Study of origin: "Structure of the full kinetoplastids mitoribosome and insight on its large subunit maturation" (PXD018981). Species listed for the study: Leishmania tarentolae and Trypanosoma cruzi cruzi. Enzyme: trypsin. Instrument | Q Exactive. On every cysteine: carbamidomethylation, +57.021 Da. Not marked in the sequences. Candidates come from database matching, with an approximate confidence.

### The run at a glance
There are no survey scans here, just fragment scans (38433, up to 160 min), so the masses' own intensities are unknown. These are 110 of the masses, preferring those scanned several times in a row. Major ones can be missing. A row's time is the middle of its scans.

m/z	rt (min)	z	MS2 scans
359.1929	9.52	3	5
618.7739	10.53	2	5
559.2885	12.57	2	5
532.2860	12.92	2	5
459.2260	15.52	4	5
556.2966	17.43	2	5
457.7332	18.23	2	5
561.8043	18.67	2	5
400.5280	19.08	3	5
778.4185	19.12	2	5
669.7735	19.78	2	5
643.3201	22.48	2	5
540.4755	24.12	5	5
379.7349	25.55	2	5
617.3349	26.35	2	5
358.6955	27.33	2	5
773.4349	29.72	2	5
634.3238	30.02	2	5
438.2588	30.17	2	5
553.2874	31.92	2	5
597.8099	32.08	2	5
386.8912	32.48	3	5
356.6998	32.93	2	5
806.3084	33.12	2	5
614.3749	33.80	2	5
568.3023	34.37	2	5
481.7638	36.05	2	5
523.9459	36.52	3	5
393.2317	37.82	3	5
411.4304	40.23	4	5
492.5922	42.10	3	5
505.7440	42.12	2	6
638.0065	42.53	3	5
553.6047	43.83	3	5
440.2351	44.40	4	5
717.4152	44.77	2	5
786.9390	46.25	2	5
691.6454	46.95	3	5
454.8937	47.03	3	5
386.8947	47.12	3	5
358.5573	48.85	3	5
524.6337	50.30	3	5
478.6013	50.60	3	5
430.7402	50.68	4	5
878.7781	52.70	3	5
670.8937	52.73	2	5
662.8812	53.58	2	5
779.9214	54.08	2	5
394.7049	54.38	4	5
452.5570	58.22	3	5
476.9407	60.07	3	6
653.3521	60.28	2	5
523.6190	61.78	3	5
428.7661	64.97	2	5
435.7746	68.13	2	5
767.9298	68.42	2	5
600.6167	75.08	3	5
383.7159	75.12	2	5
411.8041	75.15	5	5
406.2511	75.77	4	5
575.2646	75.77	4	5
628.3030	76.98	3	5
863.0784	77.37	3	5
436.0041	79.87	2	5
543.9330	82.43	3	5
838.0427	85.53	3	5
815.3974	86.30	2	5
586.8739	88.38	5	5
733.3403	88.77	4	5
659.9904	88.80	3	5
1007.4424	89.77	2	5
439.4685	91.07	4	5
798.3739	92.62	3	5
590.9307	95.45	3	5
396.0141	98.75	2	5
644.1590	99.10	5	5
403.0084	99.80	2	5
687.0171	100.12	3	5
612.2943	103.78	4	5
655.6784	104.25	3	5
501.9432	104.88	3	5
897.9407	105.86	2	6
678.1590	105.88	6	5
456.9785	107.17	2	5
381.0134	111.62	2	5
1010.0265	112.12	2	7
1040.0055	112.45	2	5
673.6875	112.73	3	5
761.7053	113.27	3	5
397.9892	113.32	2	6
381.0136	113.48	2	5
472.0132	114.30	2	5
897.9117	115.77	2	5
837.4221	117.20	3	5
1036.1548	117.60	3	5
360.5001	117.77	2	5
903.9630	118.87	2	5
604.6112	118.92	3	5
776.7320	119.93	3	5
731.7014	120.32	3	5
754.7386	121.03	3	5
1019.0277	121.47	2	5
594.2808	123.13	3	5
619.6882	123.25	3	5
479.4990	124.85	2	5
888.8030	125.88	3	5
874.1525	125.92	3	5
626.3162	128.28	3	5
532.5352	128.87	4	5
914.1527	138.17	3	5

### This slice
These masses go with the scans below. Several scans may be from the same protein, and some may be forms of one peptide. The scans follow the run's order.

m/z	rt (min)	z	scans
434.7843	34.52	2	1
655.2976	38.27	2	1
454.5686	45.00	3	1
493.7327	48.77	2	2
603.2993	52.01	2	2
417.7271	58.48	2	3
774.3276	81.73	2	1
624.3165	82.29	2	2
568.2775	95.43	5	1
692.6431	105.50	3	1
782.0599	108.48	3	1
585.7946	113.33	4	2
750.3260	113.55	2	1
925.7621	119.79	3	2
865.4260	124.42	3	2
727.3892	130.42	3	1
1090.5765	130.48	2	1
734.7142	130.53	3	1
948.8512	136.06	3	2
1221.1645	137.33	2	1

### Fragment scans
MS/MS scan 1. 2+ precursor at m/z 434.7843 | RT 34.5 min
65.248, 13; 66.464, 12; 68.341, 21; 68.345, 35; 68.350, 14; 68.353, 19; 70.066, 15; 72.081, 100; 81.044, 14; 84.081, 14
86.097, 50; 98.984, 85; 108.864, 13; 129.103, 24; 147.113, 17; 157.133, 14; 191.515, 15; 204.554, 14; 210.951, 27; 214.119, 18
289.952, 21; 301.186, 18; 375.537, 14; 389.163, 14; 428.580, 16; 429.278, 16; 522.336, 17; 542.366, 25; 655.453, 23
Rank 1: GGVILKGPK
Probability correct: 0.99
Could also be: none close
Marked peaks: 70.066 = imm(P); 72.081 = imm(V); 84.081 = imm(K-NH3); 86.097 = imm(L/I); 129.103 = y1-H2O; 147.113 = y1; 214.119 = b3; 301.186 = y3; 429.278 = y4; 542.366 = y5; 655.453 = y6

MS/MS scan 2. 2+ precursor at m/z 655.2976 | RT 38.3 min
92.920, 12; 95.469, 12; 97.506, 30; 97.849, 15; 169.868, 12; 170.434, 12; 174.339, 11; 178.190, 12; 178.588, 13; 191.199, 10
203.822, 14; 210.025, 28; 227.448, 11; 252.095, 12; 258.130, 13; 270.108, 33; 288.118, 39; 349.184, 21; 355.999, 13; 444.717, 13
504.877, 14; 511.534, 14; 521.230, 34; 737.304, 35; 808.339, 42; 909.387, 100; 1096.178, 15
Rank 1: ESAITATDGDSSR
Probability correct: 0.99
Could also be: none close
Marked peaks: 270.108 = b3-H2O; 288.118 = b3; 349.184 = y3; 521.230 = y5; 737.304 = y7; 808.339 = y8; 909.387 = y9

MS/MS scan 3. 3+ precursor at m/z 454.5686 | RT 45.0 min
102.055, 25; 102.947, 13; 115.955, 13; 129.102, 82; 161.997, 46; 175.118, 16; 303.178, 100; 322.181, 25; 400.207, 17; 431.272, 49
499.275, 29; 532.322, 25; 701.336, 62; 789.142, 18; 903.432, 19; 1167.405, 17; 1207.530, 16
Rank 1: RWGVSDETKGAR
Probability correct: 0.99
Could also be: none close
Marked peaks: 102.055 = imm(E); 175.118 = y1; 303.178 = y3; 322.181 = y6-H2O^2+; 400.207 = b3; 431.272 = y4; 499.275 = b4; 532.322 = y5; 701.336 = b6

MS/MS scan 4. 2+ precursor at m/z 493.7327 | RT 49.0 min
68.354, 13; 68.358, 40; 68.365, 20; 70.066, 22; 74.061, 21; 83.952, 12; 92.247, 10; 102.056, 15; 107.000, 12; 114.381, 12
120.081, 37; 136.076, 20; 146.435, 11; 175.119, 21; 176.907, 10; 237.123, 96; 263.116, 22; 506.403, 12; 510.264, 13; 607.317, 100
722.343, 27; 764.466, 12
Rank 1: TYDPTYAR
Probability correct: 0.99
Could also be: none close
Marked peaks: 70.066 = imm(P); 74.061 = a1; 136.076 = imm(Y); 175.119 = y1; 237.123 = a2; 510.264 = y4; 607.317 = y5; 722.343 = y6

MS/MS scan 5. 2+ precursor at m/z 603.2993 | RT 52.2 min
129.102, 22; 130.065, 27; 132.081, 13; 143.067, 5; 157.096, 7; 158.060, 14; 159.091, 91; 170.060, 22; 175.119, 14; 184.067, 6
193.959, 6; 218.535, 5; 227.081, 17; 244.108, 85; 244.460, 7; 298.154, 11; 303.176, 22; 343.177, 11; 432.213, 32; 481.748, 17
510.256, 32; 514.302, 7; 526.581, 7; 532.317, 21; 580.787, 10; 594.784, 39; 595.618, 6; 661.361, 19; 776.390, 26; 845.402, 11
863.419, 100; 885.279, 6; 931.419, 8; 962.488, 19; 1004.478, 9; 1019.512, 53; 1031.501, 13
Against scan 3, this peptide measures about 156.10 Da lighter. Shared peaks include that scan's y1, y3 and y5. Moved by the same mass: that scan's b3 to 244.108 (b2 here), b4 to 343.177 (b3 here).
Rank 1: WGVSDETKGAR
Probability correct: 0.99
Could also be: none close
Marked peaks: 129.102 = internal GV-CO; 157.096 = internal GV; 159.091 = imm(W); 175.119 = y1; 244.108 = b2; 303.176 = y3; 343.177 = b3; 432.213 = y8^2+; 481.748 = y9^2+; 510.256 = y10^2+; 514.302 = y5-H2O; 532.317 = y5; 594.784 = p-NH3^2+; 661.361 = y6; 776.390 = y7; 845.402 = y8-H2O; 863.419 = y8; 962.488 = y9; 1019.512 = y10

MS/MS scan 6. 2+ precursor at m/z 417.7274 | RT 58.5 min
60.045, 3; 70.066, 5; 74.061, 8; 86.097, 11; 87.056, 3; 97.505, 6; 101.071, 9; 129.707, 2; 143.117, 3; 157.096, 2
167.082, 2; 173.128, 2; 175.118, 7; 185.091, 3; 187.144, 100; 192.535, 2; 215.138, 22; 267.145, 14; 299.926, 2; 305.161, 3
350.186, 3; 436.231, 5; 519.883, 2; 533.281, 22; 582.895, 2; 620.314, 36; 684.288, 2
Rank 1: TLSPNFR
Probability correct: 0.90
Could also be: none close
Marked peaks: 60.045 = imm(S); 70.066 = imm(P); 74.061 = a1; 86.097 = imm(L/I); 87.056 = imm(N); 157.096 = internal SP-CO; 167.082 = internal SP-H2O; 175.118 = y1; 185.091 = internal SP; 187.144 = a2; 215.138 = b2; 267.145 = y4^2+; 305.161 = y2-NH3; 436.231 = y3; 533.281 = y4; 620.314 = y5

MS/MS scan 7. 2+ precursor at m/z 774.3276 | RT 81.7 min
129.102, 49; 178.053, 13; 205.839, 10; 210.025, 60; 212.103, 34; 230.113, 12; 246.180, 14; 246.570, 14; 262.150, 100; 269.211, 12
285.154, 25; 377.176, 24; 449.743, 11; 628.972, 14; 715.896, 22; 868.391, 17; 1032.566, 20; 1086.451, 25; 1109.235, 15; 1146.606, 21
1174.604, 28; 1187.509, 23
Rank 1: ATGMTSMDNYVN[Deamidated]SR
Probability correct: 0.90
Could also be: none close
Marked peaks: 212.103 = b3-H2O; 230.113 = b3; 262.150 = y2; 377.176 = y3; 868.391 = y7; 1086.451 = y9; 1187.509 = y10

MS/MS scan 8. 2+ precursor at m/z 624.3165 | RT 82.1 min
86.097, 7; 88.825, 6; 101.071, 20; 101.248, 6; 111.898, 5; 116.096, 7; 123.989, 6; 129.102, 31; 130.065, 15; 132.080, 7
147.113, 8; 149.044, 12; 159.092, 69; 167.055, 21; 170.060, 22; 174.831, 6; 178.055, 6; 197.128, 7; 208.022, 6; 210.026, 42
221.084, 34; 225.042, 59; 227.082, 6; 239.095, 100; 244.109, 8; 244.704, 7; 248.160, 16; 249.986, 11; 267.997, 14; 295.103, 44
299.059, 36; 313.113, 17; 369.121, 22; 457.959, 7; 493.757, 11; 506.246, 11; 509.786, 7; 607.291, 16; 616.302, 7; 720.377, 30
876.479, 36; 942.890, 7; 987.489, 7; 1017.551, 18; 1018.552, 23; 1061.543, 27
Rank 1: WGQGVLTEETK
Probability correct: 0.99
Could also be: none close
Marked peaks: 86.097 = imm(L/I); 101.071 = imm(Q); 129.102 = y1-H2O; 147.113 = y1; 159.092 = imm(W); 244.109 = b2; 248.160 = y2; 493.757 = y9-H2O^2+; 506.246 = y4; 607.291 = y5; 720.377 = y6; 876.479 = y8; 987.489 = y9-NH3; 1061.543 = y10

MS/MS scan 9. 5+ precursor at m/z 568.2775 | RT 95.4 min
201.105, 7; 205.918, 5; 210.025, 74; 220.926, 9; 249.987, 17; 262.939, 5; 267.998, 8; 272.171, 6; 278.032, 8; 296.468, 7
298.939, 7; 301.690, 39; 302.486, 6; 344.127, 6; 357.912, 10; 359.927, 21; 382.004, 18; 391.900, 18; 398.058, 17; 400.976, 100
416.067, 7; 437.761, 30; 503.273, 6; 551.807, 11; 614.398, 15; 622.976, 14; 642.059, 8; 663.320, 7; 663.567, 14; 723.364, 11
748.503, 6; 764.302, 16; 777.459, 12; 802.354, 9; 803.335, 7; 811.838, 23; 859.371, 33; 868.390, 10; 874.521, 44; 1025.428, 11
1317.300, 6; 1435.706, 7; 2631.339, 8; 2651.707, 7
Rank 1: LGAQREAMDPGEHPMDPMPYTKLPR
Probability correct: 0.90
Could also be: none close
Marked peaks: 272.171 = y2; 344.127 = internal MDP; 437.761 = y7^2+; 503.273 = y8^2+; 551.807 = y9^2+; 614.398 = y5; 723.364 = y12^2+; 777.459 = y6; 802.354 = b15-NH3^2+; 859.371 = b16-H2O^2+; 868.390 = b16^2+; 874.521 = y7

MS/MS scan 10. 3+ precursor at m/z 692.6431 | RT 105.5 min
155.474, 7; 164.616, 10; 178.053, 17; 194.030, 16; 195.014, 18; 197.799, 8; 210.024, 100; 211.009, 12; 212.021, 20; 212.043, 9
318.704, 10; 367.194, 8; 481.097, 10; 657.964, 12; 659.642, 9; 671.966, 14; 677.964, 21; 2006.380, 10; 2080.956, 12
Rank 1: none found

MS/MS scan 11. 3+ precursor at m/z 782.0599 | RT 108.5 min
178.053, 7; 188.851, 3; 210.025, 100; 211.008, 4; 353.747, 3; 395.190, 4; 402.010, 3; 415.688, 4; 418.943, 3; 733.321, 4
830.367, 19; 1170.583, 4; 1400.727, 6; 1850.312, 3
Rank 1: SGGELFVRPTLDQIPPAEECK selected as M+1
Probability correct: 0.60
Could also be: none close
Marked peaks: 395.190 = internal PPAE; 415.688 = y7^2+; 733.321 = y6; 830.367 = y7; 1400.727 = b13

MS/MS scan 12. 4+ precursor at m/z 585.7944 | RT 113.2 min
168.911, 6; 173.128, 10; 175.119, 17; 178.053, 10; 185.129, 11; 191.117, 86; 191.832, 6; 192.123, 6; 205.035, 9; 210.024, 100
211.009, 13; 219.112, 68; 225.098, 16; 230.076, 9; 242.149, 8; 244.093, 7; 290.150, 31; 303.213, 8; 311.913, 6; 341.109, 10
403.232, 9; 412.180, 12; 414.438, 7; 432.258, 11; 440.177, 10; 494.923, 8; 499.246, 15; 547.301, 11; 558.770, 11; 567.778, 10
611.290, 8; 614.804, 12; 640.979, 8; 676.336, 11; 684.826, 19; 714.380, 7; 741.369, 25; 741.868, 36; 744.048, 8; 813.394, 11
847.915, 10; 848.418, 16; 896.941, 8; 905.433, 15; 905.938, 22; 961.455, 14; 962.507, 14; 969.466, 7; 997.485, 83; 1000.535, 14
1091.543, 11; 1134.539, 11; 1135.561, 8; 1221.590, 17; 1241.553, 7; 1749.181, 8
Rank 1: AFALQDGGVLFSHPSHEQIMR
Probability correct: 0.99
Could also be: none close
Marked peaks: 175.119 = y1; 185.129 = internal AL; 191.117 = a2; 219.112 = b2; 225.098 = internal SH; 230.076 = internal DGG; 242.149 = internal LQ; 244.093 = internal QD; 290.150 = b3; 403.232 = b4; 499.246 = y8^2+; 547.301 = y4; 558.770 = y9-H2O^2+; 567.778 = y9^2+; 611.290 = y10^2+; 676.336 = y5; 684.826 = y11^2+; 741.369 = y12^2+; 741.868 = y12^2+ 13C; 813.394 = y6; 847.915 = y15^2+; 848.418 = y15^2+ 13C; 905.433 = y16^2+; 905.938 = y16^2+ 13C; 961.455 = b18^2+; 969.466 = y17^2+; 997.485 = y8; 1134.539 = y9; 1221.590 = y10

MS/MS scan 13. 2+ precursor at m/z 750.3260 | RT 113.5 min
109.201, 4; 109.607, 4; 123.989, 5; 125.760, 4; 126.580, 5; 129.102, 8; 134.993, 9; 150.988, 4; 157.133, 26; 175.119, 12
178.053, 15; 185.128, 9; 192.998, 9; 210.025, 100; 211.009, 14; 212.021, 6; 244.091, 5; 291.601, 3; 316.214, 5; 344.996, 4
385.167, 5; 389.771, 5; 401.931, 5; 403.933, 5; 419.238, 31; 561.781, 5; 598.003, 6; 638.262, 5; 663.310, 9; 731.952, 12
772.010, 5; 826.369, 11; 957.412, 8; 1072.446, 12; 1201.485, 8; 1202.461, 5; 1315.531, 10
Rank 1: AINEDMYEDPFR
Probability correct: 0.99
Could also be: none close
Marked peaks: 157.133 = a2; 175.119 = y1; 185.128 = b2; 419.238 = y3; 663.310 = y5; 826.369 = y6; 957.412 = y7; 1072.446 = y8; 1201.485 = y9; 1315.531 = y10

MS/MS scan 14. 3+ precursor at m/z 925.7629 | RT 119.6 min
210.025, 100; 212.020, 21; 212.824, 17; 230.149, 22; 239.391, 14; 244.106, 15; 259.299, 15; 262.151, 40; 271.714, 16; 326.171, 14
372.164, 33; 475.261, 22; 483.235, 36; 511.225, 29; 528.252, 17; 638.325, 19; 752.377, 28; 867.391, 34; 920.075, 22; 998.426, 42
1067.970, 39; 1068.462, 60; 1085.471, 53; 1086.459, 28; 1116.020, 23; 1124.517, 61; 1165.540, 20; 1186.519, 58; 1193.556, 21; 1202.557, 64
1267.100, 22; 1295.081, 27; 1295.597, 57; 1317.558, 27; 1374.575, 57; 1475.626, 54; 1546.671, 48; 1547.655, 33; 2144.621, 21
Rank 1: WGQGVLTEETKATGMTSMDNYVNSR
Probability correct: 0.99
Could also be: none close
Marked peaks: 230.149 = internal TK; 244.106 = b2; 262.151 = y2; 372.164 = b3; 475.261 = y4; 511.225 = b5-NH3; 528.252 = b5; 638.325 = y5; 752.377 = y6; 867.391 = y7; 920.075 = p-NH3^3+; 998.426 = y8; 1067.970 = y19^2+; 1068.462 = y9-NH3; 1085.471 = y9; 1116.020 = y20-NH3^2+; 1124.517 = y20^2+; 1165.540 = y21-NH3^2+; 1186.519 = y10; 1193.556 = y22-H2O^2+; 1202.557 = y22^2+; 1295.081 = y24^2+; 1317.558 = y11; 1374.575 = y12; 1475.626 = y13; 1546.671 = y14

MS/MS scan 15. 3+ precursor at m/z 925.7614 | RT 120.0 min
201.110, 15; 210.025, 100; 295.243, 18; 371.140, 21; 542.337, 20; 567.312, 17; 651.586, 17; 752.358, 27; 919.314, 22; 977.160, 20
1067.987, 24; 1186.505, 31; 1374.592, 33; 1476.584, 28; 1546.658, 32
Same precursor as scan 14 and at about the same time. Recurring here: scan 14's y10, y12, y14 and y19^2+.
Rank 1: WGQGVLTEETKATGMTSMDNYVNSR
Probability correct: 0.60
Could also be: none close
Marked peaks: 752.358 = y6; 1067.987 = y19^2+; 1186.505 = y10; 1374.592 = y12; 1546.658 = y14

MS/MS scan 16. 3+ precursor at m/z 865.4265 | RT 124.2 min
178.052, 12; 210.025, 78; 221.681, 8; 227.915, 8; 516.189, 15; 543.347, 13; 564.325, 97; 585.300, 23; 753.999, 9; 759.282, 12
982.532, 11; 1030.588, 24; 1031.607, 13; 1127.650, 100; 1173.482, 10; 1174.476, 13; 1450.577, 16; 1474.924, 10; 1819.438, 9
Rank 1: QMDWNTEQTGYLPPDFKPTVVK
Probability correct: 0.60
Could also be: none close
Marked peaks: 543.347 = y5; 564.325 = y10^2+; 585.300 = internal PPDFK; 759.282 = b6-NH3; 1030.588 = y9; 1127.650 = y10; 1173.482 = b10-H2O; 1174.476 = b10-H2O 13C; 1450.577 = b12-NH3

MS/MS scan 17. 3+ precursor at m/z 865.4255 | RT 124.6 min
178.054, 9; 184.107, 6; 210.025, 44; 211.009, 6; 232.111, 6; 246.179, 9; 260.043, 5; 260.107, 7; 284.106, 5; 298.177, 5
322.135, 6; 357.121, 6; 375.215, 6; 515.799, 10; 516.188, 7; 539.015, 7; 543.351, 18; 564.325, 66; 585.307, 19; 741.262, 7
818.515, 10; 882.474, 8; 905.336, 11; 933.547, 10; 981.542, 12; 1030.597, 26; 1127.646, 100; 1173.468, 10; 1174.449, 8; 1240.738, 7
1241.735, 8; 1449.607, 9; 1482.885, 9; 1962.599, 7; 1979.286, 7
Rank 1: QMDWNTEQTGYLPPDFKPTVVK
Probability correct: 0.90
Could also be: none close
Marked peaks: 232.111 = a2; 246.179 = y2; 260.107 = b2; 298.177 = internal PTV; 357.121 = b3-H2O; 515.799 = y9^2+; 543.351 = y5; 564.325 = y10^2+; 585.307 = internal PPDFK; 818.515 = y7; 905.336 = b7; 933.547 = y8; 1030.597 = y9; 1127.646 = y10; 1173.468 = b10-H2O; 1174.449 = b10-NH3; 1240.738 = y11; 1241.735 = y11 13C; 1449.607 = b12-H2O

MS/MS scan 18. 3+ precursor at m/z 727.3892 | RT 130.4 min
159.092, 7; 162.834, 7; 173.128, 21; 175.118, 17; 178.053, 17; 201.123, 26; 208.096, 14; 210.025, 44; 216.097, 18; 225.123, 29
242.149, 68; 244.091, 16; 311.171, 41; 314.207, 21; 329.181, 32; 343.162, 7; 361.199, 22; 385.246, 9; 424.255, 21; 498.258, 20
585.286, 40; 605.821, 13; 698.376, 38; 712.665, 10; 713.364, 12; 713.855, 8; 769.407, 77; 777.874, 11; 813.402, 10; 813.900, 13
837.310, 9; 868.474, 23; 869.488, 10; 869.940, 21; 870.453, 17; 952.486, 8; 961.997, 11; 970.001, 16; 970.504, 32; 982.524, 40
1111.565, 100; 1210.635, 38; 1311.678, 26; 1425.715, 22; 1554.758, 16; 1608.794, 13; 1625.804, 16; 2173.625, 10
Rank 1: IQSIIAENTVENVALSHWR
Probability correct: 0.99
Could also be: none close
Marked peaks: 159.092 = imm(W); 173.128 = internal SI-CO; 175.118 = y1; 201.123 = internal SI; 216.097 = internal QS; 225.123 = b2-NH3; 242.149 = b2; 244.091 = internal EN; 311.171 = b3-H2O; 314.207 = internal SII; 329.181 = b3; 343.162 = internal VEN; 361.199 = y2; 385.246 = internal SIIA; 424.255 = b4-H2O; 498.258 = y3; 585.286 = y4; 605.821 = y10^2+; 698.376 = y5; 713.364 = y12^2+; 769.407 = y6; 777.874 = y13^2+; 813.402 = y14^2+; 813.900 = y14^2+ 13C; 868.474 = y7; 869.488 = b8; 869.940 = y15^2+; 970.001 = y17^2+; 970.504 = b9; 982.524 = y8; 1111.565 = y9; 1210.635 = y10; 1311.678 = y11; 1425.715 = y12; 1554.758 = y13; 1608.794 = y14-NH3; 1625.804 = y14

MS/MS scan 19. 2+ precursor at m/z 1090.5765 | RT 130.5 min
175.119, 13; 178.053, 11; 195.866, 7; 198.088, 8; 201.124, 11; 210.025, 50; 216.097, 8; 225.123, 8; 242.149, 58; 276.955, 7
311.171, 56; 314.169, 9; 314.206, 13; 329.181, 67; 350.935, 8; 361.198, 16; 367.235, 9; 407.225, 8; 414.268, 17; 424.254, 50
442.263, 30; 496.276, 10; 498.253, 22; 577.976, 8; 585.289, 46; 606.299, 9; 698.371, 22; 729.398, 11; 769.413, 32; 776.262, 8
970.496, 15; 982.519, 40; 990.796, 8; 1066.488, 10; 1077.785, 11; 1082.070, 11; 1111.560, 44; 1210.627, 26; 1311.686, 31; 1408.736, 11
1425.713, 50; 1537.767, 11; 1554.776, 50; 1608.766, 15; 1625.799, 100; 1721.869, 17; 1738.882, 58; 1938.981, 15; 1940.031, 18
Same neutral mass as scan 18, at another charge and at about the same time. Recurring here: scan 18's y6, y8, y9, y10, y11, y12, y13 and y14.
Rank 1: IQSIIAENTVENVALSHWR
Probability correct: 0.99
Could also be: none close
Marked peaks: 175.119 = y1; 198.088 = internal QS-H2O; 201.124 = internal SI; 216.097 = internal QS; 225.123 = b2-NH3; 242.149 = b2; 311.171 = b3-H2O; 314.169 = internal IAE; 314.206 = internal SII; 329.181 = b3; 361.198 = y2; 414.268 = a4; 424.254 = b4-H2O; 442.263 = b4; 498.253 = y3; 585.289 = y4; 698.371 = y5; 769.413 = y6; 982.519 = y8; 1082.070 = p-NH3^2+; 1111.560 = y9; 1210.627 = y10; 1311.686 = y11; 1425.713 = y12; 1554.776 = y13; 1608.766 = y14-NH3; 1625.799 = y14; 1721.869 = y15-NH3; 1738.882 = y15; 1938.981 = y17

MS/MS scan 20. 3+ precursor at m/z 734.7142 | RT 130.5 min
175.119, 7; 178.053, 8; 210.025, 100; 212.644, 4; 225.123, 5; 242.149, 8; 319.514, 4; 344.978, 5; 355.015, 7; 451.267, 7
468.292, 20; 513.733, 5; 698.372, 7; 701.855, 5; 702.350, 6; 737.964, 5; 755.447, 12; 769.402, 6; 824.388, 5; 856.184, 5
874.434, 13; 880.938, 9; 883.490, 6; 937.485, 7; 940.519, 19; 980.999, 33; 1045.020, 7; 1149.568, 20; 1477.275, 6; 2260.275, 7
Rank 1: IQSIIAENTVENVALSHWR with a sodium ion in place of a proton (+21.982 Da); the site is not settled
Probability correct: 0.40
Could also be: none close
Marked peaks: 175.119 = y1; 225.123 = b2-NH3; 242.149 = b2; 698.372 = y5; 769.402 = y6; 824.388 = y14^2+; 874.434 = b8-NH3; 880.938 = y15^2+; 937.485 = y16^2+; 980.999 = y17^2+; 1045.020 = y18^2+

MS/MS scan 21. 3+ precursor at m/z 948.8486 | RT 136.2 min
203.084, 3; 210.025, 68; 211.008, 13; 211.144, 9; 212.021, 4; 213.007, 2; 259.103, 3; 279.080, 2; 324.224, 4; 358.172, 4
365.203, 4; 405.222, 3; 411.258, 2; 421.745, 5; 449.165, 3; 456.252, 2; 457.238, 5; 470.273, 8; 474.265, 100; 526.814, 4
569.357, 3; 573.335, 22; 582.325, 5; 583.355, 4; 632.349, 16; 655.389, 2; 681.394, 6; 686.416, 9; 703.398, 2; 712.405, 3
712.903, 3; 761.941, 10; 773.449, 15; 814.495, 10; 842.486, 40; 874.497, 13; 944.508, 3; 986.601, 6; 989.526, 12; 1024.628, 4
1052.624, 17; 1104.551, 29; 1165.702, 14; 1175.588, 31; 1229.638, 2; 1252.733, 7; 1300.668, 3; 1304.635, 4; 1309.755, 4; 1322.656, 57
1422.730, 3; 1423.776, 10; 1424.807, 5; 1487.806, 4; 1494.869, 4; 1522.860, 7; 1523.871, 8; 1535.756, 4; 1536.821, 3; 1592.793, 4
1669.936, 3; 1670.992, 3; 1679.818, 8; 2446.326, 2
Rank 1: TFRVQPLPLLSGNVFADDTSLVPTTR
Probability correct: 0.99
Could also be: none close
Marked peaks: 211.144 = internal PL; 259.103 = internal SGN; 324.224 = internal LPL; 358.172 = internal SGNV; 365.203 = b6^2+; 405.222 = b3; 411.258 = internal PLLS; 421.745 = b7^2+; 449.165 = internal FADD; 456.252 = y4-H2O; 457.238 = y4-NH3; 470.273 = b8^2+; 474.265 = y4; 526.814 = b9^2+; 573.335 = y5; 582.325 = internal PLLSGN; 583.355 = b10^2+; 632.349 = b5; 655.389 = b12^2+; 686.416 = y6; 703.398 = b13-H2O^2+; 712.405 = b13^2+; 712.903 = b13^2+ 13C; 761.941 = b14^2+; 773.449 = y7; 814.495 = a7; 842.486 = b7; 874.497 = y8; 989.526 = y9; 1024.628 = a9; 1052.624 = b9; 1104.551 = y10; 1165.702 = b10; 1175.588 = y11; 1252.733 = b11; 1304.635 = y12-H2O; 1309.755 = b12; 1322.656 = y12; 1494.869 = a14; 1522.860 = b14; 1523.871 = b14 13C; 1535.756 = y14; 1592.793 = y15; 1669.936 = b15; 1679.818 = y16

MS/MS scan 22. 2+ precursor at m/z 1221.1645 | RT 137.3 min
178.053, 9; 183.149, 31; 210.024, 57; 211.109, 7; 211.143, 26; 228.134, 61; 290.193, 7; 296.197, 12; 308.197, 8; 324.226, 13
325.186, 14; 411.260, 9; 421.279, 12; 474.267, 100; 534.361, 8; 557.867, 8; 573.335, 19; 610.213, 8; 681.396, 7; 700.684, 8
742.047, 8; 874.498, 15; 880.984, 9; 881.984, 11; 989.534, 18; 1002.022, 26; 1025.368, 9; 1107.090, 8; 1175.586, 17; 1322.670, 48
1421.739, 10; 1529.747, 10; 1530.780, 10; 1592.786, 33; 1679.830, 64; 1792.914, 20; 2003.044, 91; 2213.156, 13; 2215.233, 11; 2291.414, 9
Rank 1: VQPLPLLSGNVFADDTSLVPTTR selected as M+1
Probability correct: 0.99
Could also be: none close
Marked peaks: 183.149 = internal PL-CO; 211.109 = b2-NH3; 211.143 = internal PL; 228.134 = b2; 308.197 = internal PLP; 324.226 = internal LPL; 325.186 = b3; 411.260 = internal PLLS; 421.279 = internal PLPL; 474.267 = y4; 534.361 = internal PLPLL; 573.335 = y5; 874.498 = y8; 989.534 = y9; 1002.022 = y19^2+; 1107.090 = y21^2+; 1175.586 = y11; 1322.670 = y12; 1421.739 = y13; 1592.786 = y15; 1679.830 = y16; 1792.914 = y17; 2003.044 = y19; 2213.156 = y21

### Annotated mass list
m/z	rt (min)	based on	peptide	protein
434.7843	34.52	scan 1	GGVILKGPK	Trichohyalin (A0A7J6Y3E4)
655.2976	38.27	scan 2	ESAITATDGDSSR	Trichohyalin (A0A7J6Y3E4)
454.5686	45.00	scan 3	RWGVSDETKGAR	Uncharacterized protein (A0A2V2WQP1)
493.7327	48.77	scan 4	TYDPTYAR	Trichohyalin (A0A7J6Y3E4)
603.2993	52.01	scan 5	WGVSDETKGAR	Uncharacterized protein (A0A2V2WQP1)
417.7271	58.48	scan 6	TLSPNFR	Uncharacterized protein (A0A2V2WQP1)
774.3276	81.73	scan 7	ATGMTSMDNYVN[Deamidated]SR	Uncharacterized protein (A0A2V2WQP1)
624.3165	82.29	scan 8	WGQGVLTEETK	Uncharacterized protein (A0A2V2WQP1)
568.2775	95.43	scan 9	LGAQREAMDPGEHPMDPMPYTKLPR	Trichohyalin (A0A7J6Y3E4)
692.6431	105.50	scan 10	unknown	-
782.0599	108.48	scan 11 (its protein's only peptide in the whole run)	SGGELFVRPTLDQIPPAEECK selected as M+1 (uncertain)	Uncharacterized protein (A0A2V2VTQ5), if the peptide is right (rests on one peptide)
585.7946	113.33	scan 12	AFALQDGGVLFSHPSHEQIMR	Uncharacterized protein (A0A2V2WQP1)
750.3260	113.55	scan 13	AINEDMYEDPFR	Trichohyalin (A0A7J6Y3E4)
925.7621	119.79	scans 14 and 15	WGQGVLTEETKATGMTSMDNYVNSR	Uncharacterized protein (A0A2V2WQP1)
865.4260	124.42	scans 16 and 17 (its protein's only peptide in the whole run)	QMDWNTEQTGYLPPDFKPTVVK	Uncharacterized protein (A0A2V2VTQ5) (rests on one peptide)
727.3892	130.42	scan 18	IQSIIAENTVENVALSHWR	Uncharacterized protein (A0A2V2WQP1)
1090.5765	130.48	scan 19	IQSIIAENTVENVALSHWR	Uncharacterized protein (A0A2V2WQP1)
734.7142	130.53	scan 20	IQSIIAENTVENVALSHWR and a sodium ion in place of a proton (+21.982 Da), position not fixed by the fragments (only a guess)	Uncharacterized protein (A0A2V2WQP1), if the peptide is right
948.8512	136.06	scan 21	TFRVQPLPLLSGNVFADDTSLVPTTR	Uncharacterized protein (A0A2V2WQP1)
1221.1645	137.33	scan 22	VQPLPLLSGNVFADDTSLVPTTR selected as M+1	Uncharacterized protein (A0A2V2WQP1)

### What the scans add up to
- Scans 1, 2, 4, 9 and 13: 5 peptides of Trichohyalin (ECC02_005790, A0A7J6Y3E4, Trypanosoma cruzi). These scans cover residues 420-432, 452-463, 475-482, 568-576 and 580-604 of its 611 residues.
- Scans 3, 5, 6, 7, 8, 12, 14, 18, 19, 21 and 22: 10 peptides of Uncharacterized protein (C3747_85g215, A0A2V2WQP1, Trypanosoma cruzi). These scans cover residues 56-153 and 170-181 of its 189 residues. Scans 15 and 20 may belong here too.